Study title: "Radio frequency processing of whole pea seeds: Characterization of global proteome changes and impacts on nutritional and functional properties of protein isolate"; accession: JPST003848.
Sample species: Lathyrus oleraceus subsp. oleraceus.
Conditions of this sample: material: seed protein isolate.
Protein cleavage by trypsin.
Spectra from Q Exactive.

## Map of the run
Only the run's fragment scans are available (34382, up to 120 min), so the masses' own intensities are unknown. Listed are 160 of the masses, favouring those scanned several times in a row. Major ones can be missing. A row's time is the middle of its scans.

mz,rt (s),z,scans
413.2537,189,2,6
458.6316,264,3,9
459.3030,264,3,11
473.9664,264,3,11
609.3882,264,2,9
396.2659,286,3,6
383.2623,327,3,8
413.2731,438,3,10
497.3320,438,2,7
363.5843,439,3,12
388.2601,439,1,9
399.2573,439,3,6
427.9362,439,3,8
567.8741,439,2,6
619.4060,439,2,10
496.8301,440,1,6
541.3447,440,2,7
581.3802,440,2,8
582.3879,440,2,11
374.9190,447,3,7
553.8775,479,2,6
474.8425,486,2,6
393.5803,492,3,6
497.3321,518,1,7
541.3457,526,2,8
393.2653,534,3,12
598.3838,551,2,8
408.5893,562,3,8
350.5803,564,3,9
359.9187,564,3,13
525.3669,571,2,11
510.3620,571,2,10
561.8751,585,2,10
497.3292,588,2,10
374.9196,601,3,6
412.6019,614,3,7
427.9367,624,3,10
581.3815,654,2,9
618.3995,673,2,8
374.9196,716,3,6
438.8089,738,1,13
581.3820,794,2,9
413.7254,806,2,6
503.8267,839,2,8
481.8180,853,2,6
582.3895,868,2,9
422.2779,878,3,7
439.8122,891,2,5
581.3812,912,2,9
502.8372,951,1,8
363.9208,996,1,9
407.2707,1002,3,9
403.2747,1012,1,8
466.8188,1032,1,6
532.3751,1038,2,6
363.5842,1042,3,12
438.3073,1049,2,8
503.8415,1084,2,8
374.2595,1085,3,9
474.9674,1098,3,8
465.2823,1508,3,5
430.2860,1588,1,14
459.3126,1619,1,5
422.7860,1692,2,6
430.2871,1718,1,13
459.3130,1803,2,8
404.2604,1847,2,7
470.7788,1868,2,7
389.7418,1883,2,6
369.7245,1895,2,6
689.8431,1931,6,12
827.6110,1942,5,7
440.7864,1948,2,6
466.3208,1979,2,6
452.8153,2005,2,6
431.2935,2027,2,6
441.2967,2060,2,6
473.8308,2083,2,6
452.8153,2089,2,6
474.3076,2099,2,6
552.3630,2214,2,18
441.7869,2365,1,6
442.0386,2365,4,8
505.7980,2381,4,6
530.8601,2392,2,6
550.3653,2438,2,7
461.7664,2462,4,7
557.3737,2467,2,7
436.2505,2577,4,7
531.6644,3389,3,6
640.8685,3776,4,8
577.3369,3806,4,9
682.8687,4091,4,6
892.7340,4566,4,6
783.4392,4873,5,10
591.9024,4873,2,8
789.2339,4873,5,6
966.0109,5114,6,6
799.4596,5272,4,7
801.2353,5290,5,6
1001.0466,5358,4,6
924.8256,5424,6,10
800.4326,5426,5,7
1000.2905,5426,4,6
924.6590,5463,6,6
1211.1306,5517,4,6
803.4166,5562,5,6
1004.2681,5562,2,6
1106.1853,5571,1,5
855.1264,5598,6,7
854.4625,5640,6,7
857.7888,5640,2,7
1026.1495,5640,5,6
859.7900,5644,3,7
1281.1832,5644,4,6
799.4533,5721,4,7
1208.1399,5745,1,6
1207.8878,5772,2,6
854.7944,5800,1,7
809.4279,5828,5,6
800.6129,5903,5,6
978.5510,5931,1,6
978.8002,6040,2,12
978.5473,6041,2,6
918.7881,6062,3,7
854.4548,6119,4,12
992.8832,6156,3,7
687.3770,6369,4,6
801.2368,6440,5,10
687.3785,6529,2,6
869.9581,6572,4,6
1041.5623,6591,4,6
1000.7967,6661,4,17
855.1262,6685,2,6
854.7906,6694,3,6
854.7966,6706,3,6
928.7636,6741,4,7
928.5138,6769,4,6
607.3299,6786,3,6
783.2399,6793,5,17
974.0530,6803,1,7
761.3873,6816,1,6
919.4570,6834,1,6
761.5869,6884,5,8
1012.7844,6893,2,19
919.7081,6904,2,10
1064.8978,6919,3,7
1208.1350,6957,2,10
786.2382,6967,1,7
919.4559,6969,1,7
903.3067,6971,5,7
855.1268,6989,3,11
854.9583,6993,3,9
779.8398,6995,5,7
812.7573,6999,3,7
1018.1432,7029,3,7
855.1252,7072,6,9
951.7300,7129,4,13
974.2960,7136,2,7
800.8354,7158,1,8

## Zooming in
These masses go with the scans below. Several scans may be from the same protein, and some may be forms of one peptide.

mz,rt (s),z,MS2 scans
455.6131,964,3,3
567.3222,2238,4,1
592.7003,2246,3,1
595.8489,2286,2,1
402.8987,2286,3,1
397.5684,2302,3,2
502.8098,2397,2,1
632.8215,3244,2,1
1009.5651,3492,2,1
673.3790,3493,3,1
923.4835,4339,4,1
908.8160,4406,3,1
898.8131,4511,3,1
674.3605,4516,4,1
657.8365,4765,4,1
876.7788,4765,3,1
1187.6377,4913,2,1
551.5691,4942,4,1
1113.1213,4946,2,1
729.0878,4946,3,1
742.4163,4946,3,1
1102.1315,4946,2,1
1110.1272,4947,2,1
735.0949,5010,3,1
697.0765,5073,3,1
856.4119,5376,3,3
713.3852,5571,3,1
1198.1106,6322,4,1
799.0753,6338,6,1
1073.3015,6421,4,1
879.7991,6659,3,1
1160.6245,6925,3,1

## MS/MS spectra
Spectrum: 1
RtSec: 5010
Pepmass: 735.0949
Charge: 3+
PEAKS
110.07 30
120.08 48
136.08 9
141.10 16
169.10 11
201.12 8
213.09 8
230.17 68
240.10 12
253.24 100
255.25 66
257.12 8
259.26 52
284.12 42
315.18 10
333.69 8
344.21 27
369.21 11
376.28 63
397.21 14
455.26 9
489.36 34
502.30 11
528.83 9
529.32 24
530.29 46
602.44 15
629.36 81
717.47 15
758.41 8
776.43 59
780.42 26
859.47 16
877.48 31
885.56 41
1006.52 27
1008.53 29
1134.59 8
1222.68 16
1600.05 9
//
Likeliest peptide: (+229.16)-NWVFTEQALPADLIK(+229.16)
Confidence: 90%
From: Seed linoleate 9S-lipoxygenase-3 (LOX1.3, P09918)
Annotated peaks: imm F at 120.08, internal PA-CO at 141.10, internal PA at 169.10, cleaved tag at 230.17, internal PAD at 284.12, b1 at 344.21, y1 at 376.28, internal LPAD at 397.21, y2 at 489.36, a2 at 502.30, b2 at 530.29, y3 at 602.44, b3 at 629.36, y4 at 717.47, b4-H2O at 758.41, b4 at 776.43, b5-H2O at 859.47, b5 at 877.48, y6 at 885.56, b6 at 1006.52, b7 at 1134.59

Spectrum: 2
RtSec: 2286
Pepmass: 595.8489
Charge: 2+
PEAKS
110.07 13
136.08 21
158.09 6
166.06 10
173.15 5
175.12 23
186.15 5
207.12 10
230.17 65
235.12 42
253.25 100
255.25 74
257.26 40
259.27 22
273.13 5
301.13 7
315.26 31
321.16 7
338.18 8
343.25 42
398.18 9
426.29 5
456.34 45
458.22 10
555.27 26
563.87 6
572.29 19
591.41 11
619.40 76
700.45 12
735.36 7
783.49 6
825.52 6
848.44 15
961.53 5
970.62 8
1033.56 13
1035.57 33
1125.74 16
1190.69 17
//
Likeliest peptide: (+229.16)-LLYPHYR
Confidence: 99%
From: Seed linoleate 9S-lipoxygenase-3 (LOX1.3, P09918)
Annotated peaks: imm H at 110.07, imm Y at 136.08, y1-NH3 at 158.09, y1 at 175.12, internal PH-CO at 207.12, cleaved tag at 230.17, internal PH at 235.12, internal HY-CO at 273.13, internal HY at 301.13, a1 at 315.26, y2-NH3 at 321.16, y2 at 338.18, b1 at 343.25, internal YPH at 398.18, b2 at 456.34, y3-NH3 at 458.22, y4-NH3 at 555.27, y4 at 572.29, a3 at 591.41, b3 at 619.40, y5 at 735.36, y6 at 848.44, precursor at 1190.69

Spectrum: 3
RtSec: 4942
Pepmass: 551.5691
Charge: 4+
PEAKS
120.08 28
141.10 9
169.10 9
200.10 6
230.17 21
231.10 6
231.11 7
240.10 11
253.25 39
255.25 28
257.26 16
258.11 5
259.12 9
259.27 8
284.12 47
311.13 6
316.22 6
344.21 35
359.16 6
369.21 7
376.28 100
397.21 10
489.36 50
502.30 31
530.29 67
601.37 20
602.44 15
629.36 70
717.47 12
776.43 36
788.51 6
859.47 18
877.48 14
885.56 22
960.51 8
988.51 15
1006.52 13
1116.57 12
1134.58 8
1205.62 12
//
Same neutral mass as scan 1, in a different charge state. Recurring here: that scan's b5, b6, b7, y1, y2, y3, y4 and y6.
Likeliest peptide: (+229.16)-NWVFTEQALPADLIK(+229.16)
Confidence: 99%
From: Seed linoleate 9S-lipoxygenase-3 (LOX1.3, P09918)
Annotated peaks: imm F at 120.08, internal PA-CO at 141.10, internal PA at 169.10, internal QA at 200.10, cleaved tag at 230.17, internal TE at 231.10, internal EQ-H2O at 240.10, internal EQ at 258.11, internal PAD at 284.12, a1 at 316.22, b1 at 344.21, internal TEQ at 359.16, y1 at 376.28, internal LPAD at 397.21, y2 at 489.36, a2 at 502.30, b2 at 530.29, a3 at 601.37, y3 at 602.44, b3 at 629.36, y4 at 717.47, b4 at 776.43, y5 at 788.51, b5-H2O at 859.47, b5 at 877.48, y6 at 885.56, b6-H2O at 988.51, b6 at 1006.52, b7-H2O at 1116.57, b7 at 1134.58, b8 at 1205.62

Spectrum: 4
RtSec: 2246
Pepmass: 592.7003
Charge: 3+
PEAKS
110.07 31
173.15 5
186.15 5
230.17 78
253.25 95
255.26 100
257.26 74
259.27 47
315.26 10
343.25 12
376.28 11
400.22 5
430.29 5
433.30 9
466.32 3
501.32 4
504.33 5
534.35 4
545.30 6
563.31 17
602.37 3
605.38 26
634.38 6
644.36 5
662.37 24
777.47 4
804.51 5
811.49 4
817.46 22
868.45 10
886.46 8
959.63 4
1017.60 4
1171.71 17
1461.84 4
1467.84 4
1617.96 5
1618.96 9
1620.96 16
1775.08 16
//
Likeliest peptide: (+229.16)-ISATK(+229.16)PDATGK(+229.16)
Confidence: 99%
From: Seed linoleate 9S-lipoxygenase-3 (LOX1.3, P09918)
Annotated peaks: cleaved tag at 230.17, a1 at 315.26, b1 at 343.25, y1 at 376.28, b2 at 430.29, y2 at 433.30, b3 at 501.32, y3 at 534.35, b4 at 602.37, y4 at 605.38, y6 at 817.46, b5 at 959.63, b7 at 1171.71

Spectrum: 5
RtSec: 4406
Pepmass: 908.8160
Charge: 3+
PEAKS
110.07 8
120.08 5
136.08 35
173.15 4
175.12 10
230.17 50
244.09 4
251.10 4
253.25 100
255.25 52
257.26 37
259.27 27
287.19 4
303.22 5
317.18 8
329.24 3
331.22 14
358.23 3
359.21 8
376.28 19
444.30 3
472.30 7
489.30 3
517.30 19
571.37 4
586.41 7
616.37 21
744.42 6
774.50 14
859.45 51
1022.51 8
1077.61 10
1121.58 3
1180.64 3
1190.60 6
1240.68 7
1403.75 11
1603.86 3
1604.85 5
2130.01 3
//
Likeliest peptide: (+229.16)-TWVQDYVSLYYTSDEK(+229.16)LR
Confidence: 99%
From: Seed linoleate 9S-lipoxygenase-3 (LOX1.3, P09918)
Annotated peaks: imm Y at 136.08, y1 at 175.12, cleaved tag at 230.17, a1 at 303.22, b1 at 331.22, a2 at 489.30, b2 at 517.30, b3 at 616.37, b4 at 744.42, y4 at 774.50, b5 at 859.45, b6 at 1022.51, y7 at 1077.61, b7 at 1121.58, b8-H2O at 1190.60, y8 at 1240.68, y9 at 1403.75, y11 at 1603.86, y11 isotope at 1604.85

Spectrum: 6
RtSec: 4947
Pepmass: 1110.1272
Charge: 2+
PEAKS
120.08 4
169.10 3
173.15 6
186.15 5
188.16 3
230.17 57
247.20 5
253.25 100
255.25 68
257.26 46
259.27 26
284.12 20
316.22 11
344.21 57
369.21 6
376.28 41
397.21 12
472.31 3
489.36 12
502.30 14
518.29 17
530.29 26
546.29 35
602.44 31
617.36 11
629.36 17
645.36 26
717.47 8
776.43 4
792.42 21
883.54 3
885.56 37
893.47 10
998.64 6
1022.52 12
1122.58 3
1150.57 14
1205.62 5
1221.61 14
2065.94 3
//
Compared with scan 1, this peptide measures about 15.98 Da heavier. Shared peaks include scan 1's b1, y1, y2, y3, y4 and y6. Moved by the same mass: scan 1's b4 to 792.42, b5 to 893.47, b6 to 1022.52, b7 to 1150.57.
Likeliest peptide: (+229.16)-NW(+15.99)VFTEQALPADLIK(+229.16)
Confidence: 70%
Close rivals: something unlisted (prob. 30%)
From: Seed linoleate 9S-lipoxygenase-3 (LOX1.3, P09918), if the peptide is right
Annotated peaks: imm F at 120.08, internal PA at 169.10, cleaved tag at 230.17, internal PAD at 284.12, a1 at 316.22, b1 at 344.21, y1 at 376.28, internal LPAD at 397.21, y2 at 489.36, a2 at 518.29, b2 at 546.29, y3 at 602.44, a3 at 617.36, b3 at 645.36, y4 at 717.47, b4 at 792.42, y6 at 885.56, b5 at 893.47, y7 at 998.64, b6 at 1022.52, a7 at 1122.58, b7 at 1150.57, b8 at 1221.61

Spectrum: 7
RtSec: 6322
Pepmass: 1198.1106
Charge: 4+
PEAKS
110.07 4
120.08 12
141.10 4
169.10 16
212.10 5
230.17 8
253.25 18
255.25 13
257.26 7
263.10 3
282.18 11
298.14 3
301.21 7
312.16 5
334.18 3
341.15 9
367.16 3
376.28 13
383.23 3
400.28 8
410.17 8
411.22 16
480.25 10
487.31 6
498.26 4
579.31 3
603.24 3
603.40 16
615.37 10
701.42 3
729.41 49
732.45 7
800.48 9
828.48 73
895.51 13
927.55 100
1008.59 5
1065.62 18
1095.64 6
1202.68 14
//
Likeliest peptide: (+229.16)-AVSQNVVPALESVFFDLNFTPNEFDSFDEVHGLYEGGIK(+229.16)
Confidence: 90%
From: Seed linoleate 9S-lipoxygenase-3 (LOX1.3, P09918)
Annotated peaks: imm H at 110.07, imm F at 120.08, internal PA-CO at 141.10, internal PA at 169.10, internal PN at 212.10, cleaved tag at 230.17, internal FD at 263.10, internal PAL at 282.18, b1 at 301.21, internal SVF at 334.18, internal PNE at 341.15, y1 at 376.28, b2 at 400.28, internal FFD at 410.17, internal PALE at 411.22, b3 at 487.31, internal PALES at 498.26, internal PNEFD at 603.24, y4 at 603.40, b4 at 615.37, a5 at 701.42, b5 at 729.41, y5 at 732.45, a6 at 800.48, b6 at 828.48, y6 at 895.51, b7 at 927.55, y7 at 1008.59, y8 at 1065.62, b9 at 1095.64, y9 at 1202.68

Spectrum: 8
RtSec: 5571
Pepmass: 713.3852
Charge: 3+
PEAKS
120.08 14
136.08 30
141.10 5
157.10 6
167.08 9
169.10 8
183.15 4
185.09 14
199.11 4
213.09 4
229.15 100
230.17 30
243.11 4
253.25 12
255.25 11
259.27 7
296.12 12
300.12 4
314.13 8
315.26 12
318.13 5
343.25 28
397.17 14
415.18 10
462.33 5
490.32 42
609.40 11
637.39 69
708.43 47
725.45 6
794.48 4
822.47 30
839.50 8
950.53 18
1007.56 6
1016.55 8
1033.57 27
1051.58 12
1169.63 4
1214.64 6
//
Likeliest peptide: (+229.16)-IFFANQTYLPSETPAPL
Confidence: 99%
From: Seed linoleate 9S-lipoxygenase-3 (LOX1.3, P09918)
Annotated peaks: imm F at 120.08, imm Y at 136.08, internal PA-CO at 141.10, internal PS-CO at 157.10, internal PS-H2O at 167.08, internal PA at 169.10, internal PS at 185.09, internal TP at 199.11, y2 at 229.15, cleaved tag at 230.17, internal NQ at 243.11, internal PSE-H2O at 296.12, internal SET-H2O at 300.12, internal PSE at 314.13, a1 at 315.26, internal SET at 318.13, b1 at 343.25, internal PSET at 415.18, a2 at 462.33, b2 at 490.32, a3 at 609.40, b3 at 637.39, b4 at 708.43, a5 at 794.48, b5 at 822.47, b6 at 950.53, b7-H2O at 1033.57, b7 at 1051.58, b8 at 1214.64

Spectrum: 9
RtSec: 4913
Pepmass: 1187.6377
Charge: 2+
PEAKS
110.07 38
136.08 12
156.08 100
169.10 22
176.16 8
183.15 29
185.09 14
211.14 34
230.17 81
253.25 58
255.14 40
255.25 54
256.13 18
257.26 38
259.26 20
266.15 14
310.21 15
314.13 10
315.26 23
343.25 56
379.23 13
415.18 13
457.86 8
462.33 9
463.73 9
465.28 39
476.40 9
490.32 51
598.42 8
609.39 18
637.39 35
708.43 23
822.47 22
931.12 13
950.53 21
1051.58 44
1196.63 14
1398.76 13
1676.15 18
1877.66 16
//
Against scan 8, the neutral mass is about 236.13 Da heavier. Recurring here: that scan's b1, b2, b3, b4, b5, b6 and b7. Shifted by that mass: scan 8's y2 to 465.28 (y4 here).
Likeliest peptide: (+229.16)-IFFANQTYLPSETPAPLVH
Confidence: 99%
From: Seed linoleate 9S-lipoxygenase-3 (LOX1.3, P09918)
Annotated peaks: imm H at 110.07, imm Y at 136.08, y1 at 156.08, internal PA at 169.10, internal LP-CO at 183.15, internal PS at 185.09, internal LP at 211.14, cleaved tag at 230.17, y2 at 255.14, internal PAP at 266.15, internal PLV at 310.21, internal PSE at 314.13, a1 at 315.26, b1 at 343.25, internal PAPL at 379.23, internal PSET at 415.18, a2 at 462.33, y4 at 465.28, b2 at 490.32, a3 at 609.39, b3 at 637.39, b4 at 708.43, b5 at 822.47, b6 at 950.53, b7 at 1051.58, b8-H2O at 1196.63

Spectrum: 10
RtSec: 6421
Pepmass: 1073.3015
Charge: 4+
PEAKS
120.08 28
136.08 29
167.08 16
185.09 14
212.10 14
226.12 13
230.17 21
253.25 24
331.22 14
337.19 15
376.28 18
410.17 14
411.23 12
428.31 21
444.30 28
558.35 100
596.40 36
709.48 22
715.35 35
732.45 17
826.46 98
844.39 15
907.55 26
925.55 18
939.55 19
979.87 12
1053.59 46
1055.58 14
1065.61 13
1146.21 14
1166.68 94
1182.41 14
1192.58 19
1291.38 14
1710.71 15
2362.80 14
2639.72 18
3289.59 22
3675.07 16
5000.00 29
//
Against scan 7, the neutral mass is about 499.24 Da lighter. Recurring here: scan 7's y1, y5 and y8. Moved by the same mass: scan 7's b7 to 428.31 (b2 here), b9 to 596.40 (b4 here).
Likeliest peptide: (+229.16)-VVPALESVFFDLNFTPNEFDSFDEVHGLYEGGIK(+229.16)
Confidence: 60%
Close rivals: something unlisted (prob. 40%)
From: Seed linoleate 9S-lipoxygenase-3 (LOX1.3, P09918), if the peptide is right
Annotated peaks: imm F at 120.08, imm Y at 136.08, cleaved tag at 230.17, y1 at 376.28, internal FFD at 410.17, internal PALE at 411.23, b2 at 428.31, b4 at 596.40, b5 at 709.48, y5 at 732.45, b7-H2O at 907.55, b7 at 925.55, y8 at 1065.61

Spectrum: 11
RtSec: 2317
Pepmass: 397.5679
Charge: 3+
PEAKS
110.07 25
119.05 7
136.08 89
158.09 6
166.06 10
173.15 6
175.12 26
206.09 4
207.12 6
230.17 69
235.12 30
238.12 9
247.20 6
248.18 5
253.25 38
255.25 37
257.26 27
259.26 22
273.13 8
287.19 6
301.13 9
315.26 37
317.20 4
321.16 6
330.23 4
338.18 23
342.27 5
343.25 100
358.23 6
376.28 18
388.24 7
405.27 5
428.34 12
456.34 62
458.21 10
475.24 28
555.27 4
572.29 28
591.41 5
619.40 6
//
Same neutral mass as scan 2, at another charge. Shared peaks include that scan's b1, b2, b3, y1, y2 and y4.
Likeliest peptide: (+229.16)-LLYPHYR
Confidence: 99%
From: Seed linoleate 9S-lipoxygenase-3 (LOX1.3, P09918)
Annotated peaks: imm H at 110.07, imm Y at 136.08, y1-NH3 at 158.09, y1 at 175.12, internal PH-CO at 207.12, cleaved tag at 230.17, internal PH at 235.12, y3²⁺ at 238.12, internal HY-CO at 273.13, internal HY at 301.13, a1 at 315.26, y2-NH3 at 321.16, y2 at 338.18, b1 at 343.25, a2 at 428.34, b2 at 456.34, y3-NH3 at 458.21, y3 at 475.24, y4-NH3 at 555.27, y4 at 572.29, a3 at 591.41, b3 at 619.40

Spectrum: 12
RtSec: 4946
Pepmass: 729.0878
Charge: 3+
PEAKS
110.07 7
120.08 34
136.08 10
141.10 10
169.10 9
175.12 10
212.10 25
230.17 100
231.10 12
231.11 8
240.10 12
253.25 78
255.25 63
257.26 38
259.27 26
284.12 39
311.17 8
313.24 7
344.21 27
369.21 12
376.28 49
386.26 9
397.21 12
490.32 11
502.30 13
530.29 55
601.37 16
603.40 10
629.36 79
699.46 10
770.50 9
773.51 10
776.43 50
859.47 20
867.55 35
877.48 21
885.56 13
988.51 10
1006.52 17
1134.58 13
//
Compared with scan 3, the neutral mass is about 18.01 Da lighter. Recurring here: that scan's b1, b2, b3, b4, b5, b6, b7 and y1. Moved by the same mass: scan 3's y4 to 699.46, y5 to 770.50, y6 to 867.55.
Likeliest peptide: (+229.16)-NWVFTEQALPAD(-18.01)LIK(+229.16)
Confidence: 85%
Close rivals: something unlisted (prob. 15%)
From: Seed linoleate 9S-lipoxygenase-3 (LOX1.3, P09918)
Annotated peaks: imm F at 120.08, internal PA-CO at 141.10, internal PA at 169.10, cleaved tag at 230.17, internal TE at 231.10, b1 at 344.21, y1 at 376.28, a2 at 502.30, b2 at 530.29, a3 at 601.37, b3 at 629.36, y4 at 699.46, y5 at 770.50, b4 at 776.43, b5-H2O at 859.47, y6 at 867.55, b5 at 877.48, b6-H2O at 988.51, b6 at 1006.52, b7 at 1134.58

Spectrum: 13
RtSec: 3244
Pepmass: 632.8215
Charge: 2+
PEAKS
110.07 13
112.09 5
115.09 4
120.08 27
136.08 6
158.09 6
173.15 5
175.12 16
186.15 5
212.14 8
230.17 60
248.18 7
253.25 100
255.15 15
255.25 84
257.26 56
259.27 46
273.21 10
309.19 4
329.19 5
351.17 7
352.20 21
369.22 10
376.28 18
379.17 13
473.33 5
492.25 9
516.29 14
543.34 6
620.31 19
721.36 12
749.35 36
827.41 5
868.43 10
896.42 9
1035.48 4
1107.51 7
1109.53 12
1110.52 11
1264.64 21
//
Likeliest peptide: [+229.1629]-C[+45.9877]LQEFPPR
Confidence: 90%
From: Seed linoleate 9S-lipoxygenase-3 (LOX1.3, P09918)
Annotated peaks: imm R-NH3 at 112.09, imm F at 120.08, y1-NH3 at 158.09, y1 at 175.12, cleaved tag at 230.17, y2-NH3 at 255.15, a1 at 351.17, y3-NH3 at 352.20, y3 at 369.22, b1 at 379.17, b2 at 492.25, y4 at 516.29, b3 at 620.31, a4 at 721.36, b4 at 749.35, a5 at 868.43, b5 at 896.42, precursor at 1264.64

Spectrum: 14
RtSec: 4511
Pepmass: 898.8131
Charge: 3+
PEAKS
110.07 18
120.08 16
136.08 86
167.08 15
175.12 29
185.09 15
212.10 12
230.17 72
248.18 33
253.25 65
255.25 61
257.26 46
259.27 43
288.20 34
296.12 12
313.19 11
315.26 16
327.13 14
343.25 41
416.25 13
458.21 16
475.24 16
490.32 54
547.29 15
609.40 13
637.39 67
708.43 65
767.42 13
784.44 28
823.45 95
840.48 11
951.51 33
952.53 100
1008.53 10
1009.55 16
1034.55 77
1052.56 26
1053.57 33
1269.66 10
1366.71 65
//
Against scan 9, this peptide measures about 320.16 Da heavier. Shared peaks include that scan's b1, b2, b3 and b4.
Likeliest peptide: (+229.16)-IFFAN(+0.98)QTYLPSETPAPLVHYR
Confidence: 99%
From: Seed linoleate 9S-lipoxygenase-3 (LOX1.3, P09918)
Annotated peaks: imm H at 110.07, imm F at 120.08, imm Y at 136.08, internal PS-H2O at 167.08, y1 at 175.12, internal PS at 185.09, cleaved tag at 230.17, a1 at 315.26, b1 at 343.25, y3-NH3 at 458.21, y3 at 475.24, b2 at 490.32, a3 at 609.40, b3 at 637.39, b4 at 708.43, y6-NH3 at 767.42, y6 at 784.44, b5 at 823.45, b6 at 951.51, y8 at 952.53, b7-H2O at 1034.55, b7 at 1052.56, y9 at 1053.57, y11 at 1269.66, y12 at 1366.71

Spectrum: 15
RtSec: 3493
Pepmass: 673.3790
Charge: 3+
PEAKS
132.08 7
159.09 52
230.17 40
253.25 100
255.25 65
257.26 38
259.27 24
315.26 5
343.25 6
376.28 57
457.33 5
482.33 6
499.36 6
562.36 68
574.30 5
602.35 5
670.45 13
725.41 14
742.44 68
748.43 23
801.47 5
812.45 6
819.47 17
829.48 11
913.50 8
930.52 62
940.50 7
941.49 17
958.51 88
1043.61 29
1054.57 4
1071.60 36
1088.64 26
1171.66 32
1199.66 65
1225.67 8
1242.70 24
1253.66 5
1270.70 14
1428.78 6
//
Likeliest peptide: (+229.16)-LRQDSELQAWWK(+229.16)
Confidence: 99%
From: Seed linoleate 9S-lipoxygenase-3 (LOX1.3, P09918)
Annotated peaks: imm W at 159.09, cleaved tag at 230.17, a1 at 315.26, b1 at 343.25, y1 at 376.28, b2-NH3 at 482.33, b2 at 499.36, y2 at 562.36, b4-NH3 at 725.41, b4 at 742.44, y3 at 748.43, a5 at 801.47, b5-NH3 at 812.45, y4 at 819.47, b5 at 829.48, a6 at 930.52, b6-H2O at 940.50, b6-NH3 at 941.49, b6 at 958.51, a7 at 1043.61, b7-NH3 at 1054.57, b7 at 1071.60, a8 at 1171.66, b8 at 1199.66, a9 at 1242.70, b9-NH3 at 1253.66, b9 at 1270.70

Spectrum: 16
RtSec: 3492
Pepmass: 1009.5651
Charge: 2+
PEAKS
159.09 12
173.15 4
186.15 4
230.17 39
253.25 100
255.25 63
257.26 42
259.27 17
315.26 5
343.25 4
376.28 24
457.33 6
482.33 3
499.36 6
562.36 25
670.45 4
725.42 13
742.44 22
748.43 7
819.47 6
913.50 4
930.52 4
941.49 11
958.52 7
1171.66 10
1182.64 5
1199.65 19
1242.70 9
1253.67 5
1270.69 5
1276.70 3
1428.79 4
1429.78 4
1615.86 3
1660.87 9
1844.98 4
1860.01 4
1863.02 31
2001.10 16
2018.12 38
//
Same neutral mass as scan 15, at another charge and at about the same time. The peaks in common include that scan's b4, b6, b8, b9, y1, y2, y3 and y4.
Likeliest peptide: (+229.16)-LRQDSELQAWWK(+229.16)
Confidence: 99%
From: Seed linoleate 9S-lipoxygenase-3 (LOX1.3, P09918)
Annotated peaks: imm W at 159.09, cleaved tag at 230.17, a1 at 315.26, b1 at 343.25, y1 at 376.28, b2-NH3 at 482.33, b2 at 499.36, y2 at 562.36, b4-NH3 at 725.42, b4 at 742.44, y3 at 748.43, y4 at 819.47, a6 at 930.52, b6-NH3 at 941.49, b6 at 958.52, a8 at 1171.66, b8-NH3 at 1182.64, b8 at 1199.65, a9 at 1242.70, b9-NH3 at 1253.67, b9 at 1270.69, y8 at 1276.70, precursor at 2018.12

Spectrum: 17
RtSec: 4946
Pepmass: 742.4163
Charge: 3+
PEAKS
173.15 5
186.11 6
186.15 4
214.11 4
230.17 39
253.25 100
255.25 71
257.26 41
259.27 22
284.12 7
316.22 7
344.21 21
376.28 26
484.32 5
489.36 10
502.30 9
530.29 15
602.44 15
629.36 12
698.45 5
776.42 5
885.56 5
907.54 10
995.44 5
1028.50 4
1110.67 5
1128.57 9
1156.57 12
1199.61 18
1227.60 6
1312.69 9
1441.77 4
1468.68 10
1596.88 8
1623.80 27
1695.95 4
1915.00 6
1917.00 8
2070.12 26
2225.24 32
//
Compared with scan 1, this peptide measures about 21.96 Da heavier. The peaks in common include scan 1's b1, b2, b3, b4, y1, y2, y3 and y6. Moved by the same mass: that scan's b6 to 1028.50, b7 to 1156.57.
Likeliest peptide: (+229.16)-NWVFTEQALPADLIK(+229.16) with a sodium ion in place of a proton (+21.982 Da) (unlocalised)
Confidence: 90%
From: Seed linoleate 9S-lipoxygenase-3 (LOX1.3, P09918)
Annotated peaks: cleaved tag at 230.17, internal PAD at 284.12, a1 at 316.22, b1 at 344.21, y1 at 376.28, y2 at 489.36, a2 at 502.30, b2 at 530.29, y3 at 602.44, b3 at 629.36, b4 at 776.42, y6 at 885.56, b6 at 1028.50, a7 at 1128.57, b7 at 1156.57, a8 at 1199.61, b8 at 1227.60, y12 at 1596.88, b12 at 1623.80, y13 at 1695.95, precursor at 2225.24

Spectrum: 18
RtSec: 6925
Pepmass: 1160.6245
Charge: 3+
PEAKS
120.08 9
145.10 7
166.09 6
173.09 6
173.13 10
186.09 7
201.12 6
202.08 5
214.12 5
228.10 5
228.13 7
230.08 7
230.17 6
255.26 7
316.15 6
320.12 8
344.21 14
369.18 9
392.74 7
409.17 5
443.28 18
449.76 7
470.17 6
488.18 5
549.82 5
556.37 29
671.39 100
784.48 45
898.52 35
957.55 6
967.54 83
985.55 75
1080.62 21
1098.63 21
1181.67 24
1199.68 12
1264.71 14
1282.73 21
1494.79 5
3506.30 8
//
Likeliest peptide: (+229.16)-NVLDINSLTTVGGVIGQGFDILGSTVDNLTAF
Confidence: 90%
From: Seed linoleate 9S-lipoxygenase-3 (LOX1.3, P09918)
Annotated peaks: imm F at 120.08, internal TA-CO at 145.10, y1 at 166.09, internal TA at 173.09, internal SL-CO at 173.13, internal GQ at 186.09, internal SL at 201.12, internal NS at 202.08, internal VGG at 214.12, internal IN at 228.13, internal DN at 230.08, cleaved tag at 230.17, internal GFD at 320.12, b1 at 344.21, b2 at 443.28, b3 at 556.37, b4 at 671.39, b5 at 784.48, b6 at 898.52, a7 at 957.55, b7-H2O at 967.54, b7 at 985.55, b8-H2O at 1080.62, b8 at 1098.63, b9-H2O at 1181.67, b9 at 1199.68, b10-H2O at 1282.73

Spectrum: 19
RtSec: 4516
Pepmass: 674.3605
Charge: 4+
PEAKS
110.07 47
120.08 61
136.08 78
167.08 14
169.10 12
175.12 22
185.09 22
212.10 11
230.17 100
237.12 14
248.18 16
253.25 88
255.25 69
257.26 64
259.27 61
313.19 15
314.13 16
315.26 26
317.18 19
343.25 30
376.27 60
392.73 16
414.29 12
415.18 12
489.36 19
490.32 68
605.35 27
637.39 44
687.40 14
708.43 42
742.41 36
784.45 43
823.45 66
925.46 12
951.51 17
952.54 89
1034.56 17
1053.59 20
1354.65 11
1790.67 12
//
Same neutral mass as scan 14, at another charge and at about the same time. Recurring here: scan 14's b3, b4, b5, b6, y1, y6, y8 and y9.
Likeliest peptide: (+229.16)-IFFAN(+0.98)QTYLPSETPAPLVHYR
Confidence: 98%
From: Seed linoleate 9S-lipoxygenase-3 (LOX1.3, P09918)
Annotated peaks: imm H at 110.07, imm F at 120.08, imm Y at 136.08, internal PS-H2O at 167.08, internal PA at 169.10, y1 at 175.12, internal PS at 185.09, cleaved tag at 230.17, internal PSE at 314.13, a1 at 315.26, b1 at 343.25, y6²⁺ at 392.73, internal PSET at 415.18, b2 at 490.32, b3 at 637.39, y5 at 687.40, b4 at 708.43, y6 at 784.45, b5 at 823.45, b6 at 951.51, y8 at 952.54, b7-H2O at 1034.56, y9 at 1053.59

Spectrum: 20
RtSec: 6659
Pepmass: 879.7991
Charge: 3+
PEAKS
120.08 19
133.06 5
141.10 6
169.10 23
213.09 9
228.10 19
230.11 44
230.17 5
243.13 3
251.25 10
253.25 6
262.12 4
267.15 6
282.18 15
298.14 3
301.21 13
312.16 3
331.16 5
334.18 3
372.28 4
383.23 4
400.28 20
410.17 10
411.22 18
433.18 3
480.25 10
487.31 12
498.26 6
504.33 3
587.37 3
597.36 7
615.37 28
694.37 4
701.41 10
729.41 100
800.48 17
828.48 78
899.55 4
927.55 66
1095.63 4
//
Relative to scan 7, the neutral mass is about 2152.04 Da lighter. Shared peaks include scan 7's b1, b2, b3, b4, b5, b6, b7 and b9.
Likeliest peptide: (+229.16)-AVSQNVVPALESVFFDLNFTPN
Confidence: 99%
From: Seed linoleate 9S-lipoxygenase-3 (LOX1.3, P09918)
Annotated peaks: imm F at 120.08, y1 at 133.06, internal PA-CO at 141.10, internal PA at 169.10, y2-NH3 at 213.09, y2 at 230.11, cleaved tag at 230.17, internal LE at 243.13, internal NF at 262.12, internal PAL at 282.18, b1 at 301.21, y3 at 331.16, internal SVF at 334.18, a2 at 372.28, b2 at 400.28, internal FFD at 410.17, internal PALE at 411.22, b3 at 487.31, internal PALES at 498.26, a4 at 587.37, b4-H2O at 597.36, b4 at 615.37, a5 at 701.41, b5 at 729.41, a6 at 800.48, b6 at 828.48, a7 at 899.55, b7 at 927.55, b9 at 1095.63

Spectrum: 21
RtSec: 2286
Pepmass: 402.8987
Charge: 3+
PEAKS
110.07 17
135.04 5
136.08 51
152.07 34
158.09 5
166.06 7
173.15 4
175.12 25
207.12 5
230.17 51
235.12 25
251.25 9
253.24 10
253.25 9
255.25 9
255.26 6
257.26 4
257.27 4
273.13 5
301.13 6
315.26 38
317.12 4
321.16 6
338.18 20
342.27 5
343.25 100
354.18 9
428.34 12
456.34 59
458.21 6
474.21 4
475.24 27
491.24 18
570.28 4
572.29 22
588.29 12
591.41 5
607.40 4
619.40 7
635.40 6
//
Likeliest peptide: (+229.16)-LLYPH(+15.99)YR
Confidence: 40%
Close rivals: (+229.16)-LLYP(+15.99)HYR (prob. 30%); something unlisted (prob. 30%)
The fragments leave the site open.
From: Seed linoleate 9S-lipoxygenase-3 (LOX1.3, P09918), if the peptide is right
Annotated peaks, assuming the first: imm H at 110.07, imm Y at 136.08, y1-NH3 at 158.09, y1 at 175.12, cleaved tag at 230.17, a1 at 315.26, internal H(+15.99)Y at 317.12, y2-NH3 at 321.16, y2 at 338.18, b1 at 343.25, a2 at 428.34, b2 at 456.34, y3-NH3 at 474.21, y3 at 491.24, y4-H2O at 570.28, y4 at 588.29, a3 at 591.41, b3 at 619.40

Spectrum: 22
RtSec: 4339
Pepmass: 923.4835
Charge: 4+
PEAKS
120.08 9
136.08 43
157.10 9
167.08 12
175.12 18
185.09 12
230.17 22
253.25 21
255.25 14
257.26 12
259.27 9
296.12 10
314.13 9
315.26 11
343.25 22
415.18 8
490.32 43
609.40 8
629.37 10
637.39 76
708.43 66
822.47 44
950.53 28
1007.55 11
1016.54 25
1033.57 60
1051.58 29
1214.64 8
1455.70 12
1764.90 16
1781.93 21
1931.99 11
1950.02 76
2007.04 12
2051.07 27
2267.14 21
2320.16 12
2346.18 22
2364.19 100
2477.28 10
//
Against scan 9, the neutral mass is about 1316.64 Da heavier. The peaks in common include scan 9's b1, b2, b3, b4, b5, b6 and b7. Shifted by that mass: that scan's y4 to 1781.93 (y14 here).
Likeliest peptide: (+229.16)-IFFANQTYLPSETPAPLVHYREEELNNLR
Confidence: 99%
From: Seed linoleate 9S-lipoxygenase-3 (LOX1.3, P09918)
Annotated peaks: imm F at 120.08, imm Y at 136.08, internal PS-CO at 157.10, internal PS-H2O at 167.08, y1 at 175.12, internal PS at 185.09, cleaved tag at 230.17, internal PSE-H2O at 296.12, internal PSE at 314.13, a1 at 315.26, b1 at 343.25, internal PSET at 415.18, b2 at 490.32, a3 at 609.40, y5 at 629.37, b3 at 637.39, b4 at 708.43, b5 at 822.47, b6 at 950.53, b7-H2O at 1033.57, b7 at 1051.58, b8 at 1214.64, y11-NH3 at 1455.70, y14-NH3 at 1764.90, y14 at 1781.93, y16-H2O at 1931.99, y16 at 1950.02, b16 at 2007.04, y17 at 2051.07, y19 at 2267.14, y20-H2O at 2346.18, y20 at 2364.19, y21 at 2477.28

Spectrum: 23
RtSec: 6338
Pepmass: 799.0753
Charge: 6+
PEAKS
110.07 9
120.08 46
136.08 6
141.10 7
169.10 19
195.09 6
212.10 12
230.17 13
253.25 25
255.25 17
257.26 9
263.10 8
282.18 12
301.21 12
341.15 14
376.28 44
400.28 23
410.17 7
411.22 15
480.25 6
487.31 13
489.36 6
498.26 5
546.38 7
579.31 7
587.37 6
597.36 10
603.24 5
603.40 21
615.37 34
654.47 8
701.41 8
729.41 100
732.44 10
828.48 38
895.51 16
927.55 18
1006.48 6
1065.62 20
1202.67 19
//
Same neutral mass as scan 7, at another charge and at about the same time. The peaks in common include that scan's b6, b7, y1, y4, y5, y6, y8 and y9.
Likeliest peptide: (+229.16)-AVSQNVVPALESVFFDLNFTPNEFDSFDEVHGLYEGGIK(+229.16)
Confidence: 90%
From: Seed linoleate 9S-lipoxygenase-3 (LOX1.3, P09918)
Annotated peaks: imm H at 110.07, imm F at 120.08, imm Y at 136.08, internal PA-CO at 141.10, internal PA at 169.10, internal HG at 195.09, internal PN at 212.10, cleaved tag at 230.17, internal FD at 263.10, internal PAL at 282.18, b1 at 301.21, internal PNE at 341.15, y1 at 376.28, b2 at 400.28, internal FFD at 410.17, internal PALE at 411.22, b3 at 487.31, y2 at 489.36, internal PALES at 498.26, y3 at 546.38, a4 at 587.37, b4-H2O at 597.36, internal PNEFD at 603.24, y4 at 603.40, b4 at 615.37, a5 at 701.41, b5 at 729.41, y5 at 732.44, b6 at 828.48, y6 at 895.51, b7 at 927.55, y8 at 1065.62, y9 at 1202.67

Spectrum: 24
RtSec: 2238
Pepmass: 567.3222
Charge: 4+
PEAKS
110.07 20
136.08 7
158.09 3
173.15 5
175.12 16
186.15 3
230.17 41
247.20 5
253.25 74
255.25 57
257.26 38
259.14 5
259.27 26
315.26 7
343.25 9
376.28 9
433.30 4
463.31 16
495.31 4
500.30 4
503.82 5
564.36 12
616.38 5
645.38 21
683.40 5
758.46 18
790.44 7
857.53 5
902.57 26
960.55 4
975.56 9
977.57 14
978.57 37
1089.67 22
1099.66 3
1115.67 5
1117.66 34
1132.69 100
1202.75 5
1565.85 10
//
Likeliest peptide: (+229.16)-SK(+229.16)LDSQIYGDHTSK(+229.16)
Confidence: 99%
From: Seed linoleate 9S-lipoxygenase-3 (LOX1.3, P09918)
Annotated peaks: imm H at 110.07, imm Y at 136.08, cleaved tag at 230.17, y1 at 376.28, y2 at 463.31, b5²⁺ at 495.31, y3 at 564.36, y4-H2O at 683.40, b4 at 902.57, a6 at 1089.67, b6-H2O at 1099.66, b6 at 1117.66, b10 at 1565.85

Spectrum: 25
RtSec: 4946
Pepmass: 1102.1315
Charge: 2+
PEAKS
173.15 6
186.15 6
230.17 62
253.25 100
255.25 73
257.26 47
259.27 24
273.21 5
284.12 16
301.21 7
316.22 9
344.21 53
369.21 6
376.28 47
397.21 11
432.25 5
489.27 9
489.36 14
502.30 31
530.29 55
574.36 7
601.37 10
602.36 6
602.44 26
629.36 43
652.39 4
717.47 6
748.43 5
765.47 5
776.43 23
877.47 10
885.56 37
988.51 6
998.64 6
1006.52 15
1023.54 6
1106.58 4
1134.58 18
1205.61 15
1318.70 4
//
Same neutral mass as scan 3, at another charge and at about the same time. Shared peaks include scan 3's b6, b7, b8, y1, y2, y3, y4 and y6.
Likeliest peptide: (+229.16)-NWVFTEQALPADLIK(+229.16)
Confidence: 99%
From: Seed linoleate 9S-lipoxygenase-3 (LOX1.3, P09918)
Annotated peaks: cleaved tag at 230.17, internal PAD at 284.12, a1 at 316.22, b1 at 344.21, y1 at 376.28, internal LPAD at 397.21, y2 at 489.36, a2 at 502.30, b2 at 530.29, a3 at 601.37, y3 at 602.44, b3 at 629.36, y4 at 717.47, a4 at 748.43, b4 at 776.43, b5 at 877.47, y6 at 885.56, b6-H2O at 988.51, y7 at 998.64, b6 at 1006.52, a7 at 1106.58, b7 at 1134.58, b8 at 1205.61, b9 at 1318.70
Likely also present: (+229.16)-AMGIM(+15.99)NSFINDIFEK(+229.16)/2 at m/z 1102.58, with b2 at 432.25, b3 at 489.27, b4 at 602.36, y3 at 652.39, y4 at 765.47

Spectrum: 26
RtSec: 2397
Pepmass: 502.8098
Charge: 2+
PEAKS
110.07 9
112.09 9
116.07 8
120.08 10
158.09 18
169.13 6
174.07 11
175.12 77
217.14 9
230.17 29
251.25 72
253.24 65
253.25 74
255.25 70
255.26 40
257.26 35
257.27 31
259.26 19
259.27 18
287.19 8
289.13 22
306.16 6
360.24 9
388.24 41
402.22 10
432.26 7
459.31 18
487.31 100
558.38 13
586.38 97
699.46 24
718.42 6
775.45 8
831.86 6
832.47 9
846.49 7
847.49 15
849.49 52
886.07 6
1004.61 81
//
Likeliest peptide: (+229.16)-GTVVLMR
Confidence: 99%
From: Seed linoleate 9S-lipoxygenase-3 (LOX1.3, P09918) (or a close relative)
Annotated peaks: imm R-NH3 at 112.09, y1-NH3 at 158.09, y1 at 175.12, cleaved tag at 230.17, b1 at 287.19, y2-NH3 at 289.13, y2 at 306.16, a2 at 360.24, b2 at 388.24, y3-NH3 at 402.22, a3 at 459.31, b3 at 487.31, a4 at 558.38, b4 at 586.38, b5 at 699.46, y6 at 718.42, precursor at 1004.61

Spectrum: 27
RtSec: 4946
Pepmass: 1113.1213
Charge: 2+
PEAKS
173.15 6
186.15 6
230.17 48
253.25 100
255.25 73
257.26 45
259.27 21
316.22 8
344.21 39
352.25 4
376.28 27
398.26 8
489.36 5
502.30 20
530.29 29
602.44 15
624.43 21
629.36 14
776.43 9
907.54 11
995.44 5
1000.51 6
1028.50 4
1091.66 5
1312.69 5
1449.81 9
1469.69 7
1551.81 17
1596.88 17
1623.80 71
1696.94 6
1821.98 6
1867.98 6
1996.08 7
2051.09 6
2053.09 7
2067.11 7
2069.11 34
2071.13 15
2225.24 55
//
The same neutral mass as scan 17, at another charge and at about the same time. A modification may sit on another residue here, which would move the fragments between the two sites. Recurring here: that scan's b2, b3, b4, b12, y1, y2, y3 and y12.
Likeliest peptide: (+229.16)-NWVFTEQALPADLIK(+229.16) + a sodium ion in place of a proton (+21.982 Da) (site open)
Confidence: 90%
From: Seed linoleate 9S-lipoxygenase-3 (LOX1.3, P09918)
Annotated peaks: cleaved tag at 230.17, a1 at 316.22, b1 at 344.21, y1 at 376.28, y2 at 489.36, a2 at 502.30, b2 at 530.29, y3 at 602.44, b3 at 629.36, b4 at 776.43, y6 at 907.54, y8 at 1091.66, y11 at 1449.81, y12 at 1596.88, b12 at 1623.80, precursor at 2225.24

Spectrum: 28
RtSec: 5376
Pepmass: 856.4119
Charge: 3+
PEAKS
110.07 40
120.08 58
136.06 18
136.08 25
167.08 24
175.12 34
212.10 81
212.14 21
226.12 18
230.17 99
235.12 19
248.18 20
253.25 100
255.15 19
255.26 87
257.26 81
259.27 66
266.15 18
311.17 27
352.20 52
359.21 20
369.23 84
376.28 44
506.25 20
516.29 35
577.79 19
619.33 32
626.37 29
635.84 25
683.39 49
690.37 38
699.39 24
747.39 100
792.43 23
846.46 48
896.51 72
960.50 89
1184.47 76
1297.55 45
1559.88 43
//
Against scan 13, this peptide measures about 1302.59 Da heavier. Shared peaks include that scan's y1, y3 and y4.
Likeliest peptide: [+229.1629]-EM[+15.9949]LAGVNPNVIC[+45.9877]C[+45.9877]LQEFPPR
Confidence: 90%
From: Seed linoleate 9S-lipoxygenase-3 (LOX1.3, P09918)
Annotated peaks: imm F at 120.08, y1 at 175.12, internal NP at 212.10, cleaved tag at 230.17, y2-NH3 at 255.15, internal VNP at 311.17, y3-NH3 at 352.20, b1 at 359.21, y3 at 369.23, b2 at 506.25, y4 at 516.29, b3 at 619.33, b4-CH4SO at 626.37, b5-CH4SO at 683.39, b4 at 690.37, b5 at 747.39, b6 at 846.46, b7-CH4SO at 896.51, b7 at 960.50, y9 at 1184.47, y10 at 1297.55

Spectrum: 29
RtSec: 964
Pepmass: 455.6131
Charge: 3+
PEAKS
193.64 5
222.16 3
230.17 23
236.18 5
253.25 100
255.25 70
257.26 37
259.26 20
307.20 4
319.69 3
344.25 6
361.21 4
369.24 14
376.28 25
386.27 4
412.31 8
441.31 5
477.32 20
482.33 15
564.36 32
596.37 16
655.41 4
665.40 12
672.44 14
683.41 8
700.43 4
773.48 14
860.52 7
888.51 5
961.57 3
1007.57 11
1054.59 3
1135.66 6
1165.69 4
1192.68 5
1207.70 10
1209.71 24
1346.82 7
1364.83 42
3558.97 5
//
Likeliest peptide: (+229.16)-RINSTSTK(+229.16)
Confidence: 99%
From: Seed linoleate 9S-lipoxygenase-3 (LOX1.3, P09918)
Annotated peaks: b1²⁺ at 193.64, cleaved tag at 230.17, b3²⁺ at 307.20, y1 at 376.28, b1 at 386.27, y2 at 477.32, b2-NH3 at 482.33, y3 at 564.36, b3-NH3 at 596.37, y4 at 665.40, a4 at 672.44, b4-NH3 at 683.41, b4 at 700.43, a6 at 860.52, b6 at 888.51, precursor at 1364.83

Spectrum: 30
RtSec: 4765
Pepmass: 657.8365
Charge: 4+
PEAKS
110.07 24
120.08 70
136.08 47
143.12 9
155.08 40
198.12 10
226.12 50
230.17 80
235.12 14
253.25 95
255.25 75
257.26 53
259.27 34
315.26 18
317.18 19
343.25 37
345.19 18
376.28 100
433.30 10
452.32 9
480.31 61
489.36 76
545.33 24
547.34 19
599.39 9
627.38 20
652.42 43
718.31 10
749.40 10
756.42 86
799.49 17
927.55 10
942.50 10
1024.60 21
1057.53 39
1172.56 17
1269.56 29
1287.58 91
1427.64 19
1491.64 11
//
Likeliest peptide: (+229.16)-IHFEWDDDM(+15.99)GIPGAFYIK(+229.16)
Confidence: 99%
From: Seed linoleate 9S-lipoxygenase-3 (LOX1.3, P09918)
Annotated peaks: imm H at 110.07, imm F at 120.08, imm Y at 136.08, internal PG at 155.08, internal PGA at 226.12, cleaved tag at 230.17, a1 at 315.26, b1 at 343.25, y1 at 376.28, a2 at 452.32, b2 at 480.31, y2 at 489.36, a3 at 599.39, b3 at 627.38, y3 at 652.42, b4 at 756.42, y4 at 799.49, y6 at 927.55, b5 at 942.50, y7 at 1024.60, b6 at 1057.53, b7 at 1172.56, b8-H2O at 1269.56, b8 at 1287.58, b10-CH4SO at 1427.64, b10 at 1491.64

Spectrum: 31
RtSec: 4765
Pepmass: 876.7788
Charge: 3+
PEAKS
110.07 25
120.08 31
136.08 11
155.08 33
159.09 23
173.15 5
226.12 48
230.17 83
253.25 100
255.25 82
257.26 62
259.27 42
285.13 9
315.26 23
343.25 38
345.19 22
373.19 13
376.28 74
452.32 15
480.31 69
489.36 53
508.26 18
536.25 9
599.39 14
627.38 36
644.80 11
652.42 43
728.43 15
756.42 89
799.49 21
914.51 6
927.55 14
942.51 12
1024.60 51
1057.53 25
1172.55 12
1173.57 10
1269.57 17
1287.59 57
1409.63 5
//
Same neutral mass as scan 30, at another charge and at about the same time. Shared peaks include that scan's b7, b8, y1, y2, y3, y4, y6 and y7.
Likeliest peptide: (+229.16)-IHFEWDDDM(+15.99)GIPGAFYIK(+229.16)
Confidence: 99%
From: Seed linoleate 9S-lipoxygenase-3 (LOX1.3, P09918)
Annotated peaks: imm H at 110.07, imm F at 120.08, imm Y at 136.08, internal PG at 155.08, imm W at 159.09, internal PGA at 226.12, cleaved tag at 230.17, internal HF at 285.13, a1 at 315.26, b1 at 343.25, internal PGAF at 373.19, y1 at 376.28, a2 at 452.32, b2 at 480.31, y2 at 489.36, internal PGAFY at 536.25, a3 at 599.39, b3 at 627.38, y3 at 652.42, a4 at 728.43, b4 at 756.42, y4 at 799.49, a5 at 914.51, y6 at 927.55, b5 at 942.51, y7 at 1024.60, b6 at 1057.53, b7 at 1172.55, b8-H2O at 1269.57, b8 at 1287.59

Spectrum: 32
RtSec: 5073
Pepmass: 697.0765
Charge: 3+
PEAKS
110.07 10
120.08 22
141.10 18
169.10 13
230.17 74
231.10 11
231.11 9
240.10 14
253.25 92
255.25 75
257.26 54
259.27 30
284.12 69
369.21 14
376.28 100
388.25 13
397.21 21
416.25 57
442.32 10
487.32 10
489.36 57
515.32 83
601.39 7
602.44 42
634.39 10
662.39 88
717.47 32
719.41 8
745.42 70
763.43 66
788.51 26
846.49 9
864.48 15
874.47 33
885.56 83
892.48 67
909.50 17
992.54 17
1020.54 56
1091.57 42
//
Against scan 3, the neutral mass is about 114.04 Da lighter. The peaks in common include scan 3's y1, y2, y3, y4, y5 and y6. Shifted by that mass: that scan's b2 to 416.25 (b1 here), b3 to 515.32 (b2 here), b4 to 662.39 (b3 here), b5 to 763.43 (b4 here), b6 to 892.48 (b5 here).
Likeliest peptide: (+229.16)-WVFTEQALPADLIK(+229.16)
Confidence: 99%
From: Seed linoleate 9S-lipoxygenase-3 (LOX1.3, P09918)
Annotated peaks: imm F at 120.08, internal PA-CO at 141.10, internal PA at 169.10, cleaved tag at 230.17, internal TE at 231.10, internal PAD at 284.12, y1 at 376.28, a1 at 388.25, internal LPAD at 397.21, b1 at 416.25, a2 at 487.32, y2 at 489.36, b2 at 515.32, y3 at 602.44, a3 at 634.39, b3 at 662.39, y4 at 717.47, b4-H2O at 745.42, b4 at 763.43, y5 at 788.51, a5 at 864.48, b5-H2O at 874.47, y6 at 885.56, b5 at 892.48, a6 at 992.54, b6 at 1020.54, b7 at 1091.57

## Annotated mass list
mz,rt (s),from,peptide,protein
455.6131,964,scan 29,(+229.16)-RINSTSTK(+229.16),LOX1.3
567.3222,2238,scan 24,(+229.16)-SK(+229.16)LDSQIYGDHTSK(+229.16),LOX1.3
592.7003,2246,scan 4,(+229.16)-ISATK(+229.16)PDATGK(+229.16),LOX1.3
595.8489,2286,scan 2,(+229.16)-LLYPHYR,LOX1.3
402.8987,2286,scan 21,(+229.16)-LLYPH(+15.99)YR (only a guess),"LOX1.3, if the peptide is right"
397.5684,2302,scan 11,(+229.16)-LLYPHYR,LOX1.3
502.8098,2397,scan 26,(+229.16)-GTVVLMR,LOX1.3 (or a close relative)
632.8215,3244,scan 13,[+229.1629]-C[+45.9877]LQEFPPR,LOX1.3
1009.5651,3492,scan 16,(+229.16)-LRQDSELQAWWK(+229.16),LOX1.3
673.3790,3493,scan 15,(+229.16)-LRQDSELQAWWK(+229.16),LOX1.3
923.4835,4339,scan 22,(+229.16)-IFFANQTYLPSETPAPLVHYREEELNNLR,LOX1.3
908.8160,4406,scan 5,(+229.16)-TWVQDYVSLYYTSDEK(+229.16)LR,LOX1.3
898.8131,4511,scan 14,(+229.16)-IFFAN(+0.98)QTYLPSETPAPLVHYR,LOX1.3
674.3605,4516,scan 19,(+229.16)-IFFAN(+0.98)QTYLPSETPAPLVHYR,LOX1.3
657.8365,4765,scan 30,(+229.16)-IHFEWDDDM(+15.99)GIPGAFYIK(+229.16),LOX1.3
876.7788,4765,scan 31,(+229.16)-IHFEWDDDM(+15.99)GIPGAFYIK(+229.16),LOX1.3
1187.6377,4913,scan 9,(+229.16)-IFFANQTYLPSETPAPLVH,LOX1.3
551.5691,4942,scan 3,(+229.16)-NWVFTEQALPADLIK(+229.16),LOX1.3
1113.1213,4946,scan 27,(+229.16)-NWVFTEQALPADLIK(+229.16) + a sodium ion in place of a proton (+21.982 Da) (site open),LOX1.3
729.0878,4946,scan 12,(+229.16)-NWVFTEQALPAD(-18.01)LIK(+229.16),LOX1.3
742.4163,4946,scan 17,(+229.16)-NWVFTEQALPADLIK(+229.16) with a sodium ion in place of a proton (+21.982 Da); the site is not settled,LOX1.3
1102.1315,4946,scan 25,(+229.16)-NWVFTEQALPADLIK(+229.16),LOX1.3
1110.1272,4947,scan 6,(+229.16)-NW(+15.99)VFTEQALPADLIK(+229.16) (uncertain),"LOX1.3, if the peptide is right"
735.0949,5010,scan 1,(+229.16)-NWVFTEQALPADLIK(+229.16),LOX1.3
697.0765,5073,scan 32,(+229.16)-WVFTEQALPADLIK(+229.16),LOX1.3
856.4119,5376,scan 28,[+229.1629]-EM[+15.9949]LAGVNPNVIC[+45.9877]C[+45.9877]LQEFPPR,LOX1.3
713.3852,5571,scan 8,(+229.16)-IFFANQTYLPSETPAPL,LOX1.3
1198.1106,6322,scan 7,(+229.16)-AVSQNVVPALESVFFDLNFTPNEFDSFDEVHGLYEGGIK(+229.16),LOX1.3
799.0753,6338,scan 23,(+229.16)-AVSQNVVPALESVFFDLNFTPNEFDSFDEVHGLYEGGIK(+229.16),LOX1.3
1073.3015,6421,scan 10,(+229.16)-VVPALESVFFDLNFTPNEFDSFDEVHGLYEGGIK(+229.16) (uncertain),"LOX1.3, if the peptide is right"
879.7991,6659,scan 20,(+229.16)-AVSQNVVPALESVFFDLNFTPN,LOX1.3
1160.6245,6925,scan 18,(+229.16)-NVLDINSLTTVGGVIGQGFDILGSTVDNLTAF,LOX1.3

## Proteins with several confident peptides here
- Scans 1, 2, 3, 4, 5, 7, 8, 9, 11, 12, 13, 14, 15, 16, 17, 18, 19, 20, 22, 23, 24, 25, 26, 27, 28, 29, 30, 31 and 32: 19 peptides of Seed linoleate 9S-lipoxygenase-3 (LOX1.3, P09918). These scans cover residues 17-23, 25-56, 66-76, 104-121, 163-191, 282-320, 371-404, 443-450, 550-556, 596-610 and 646-673 of its 861 residues. 1 of the peptides could also come from a close relative. Scans 6, 10 and 21 may belong here too.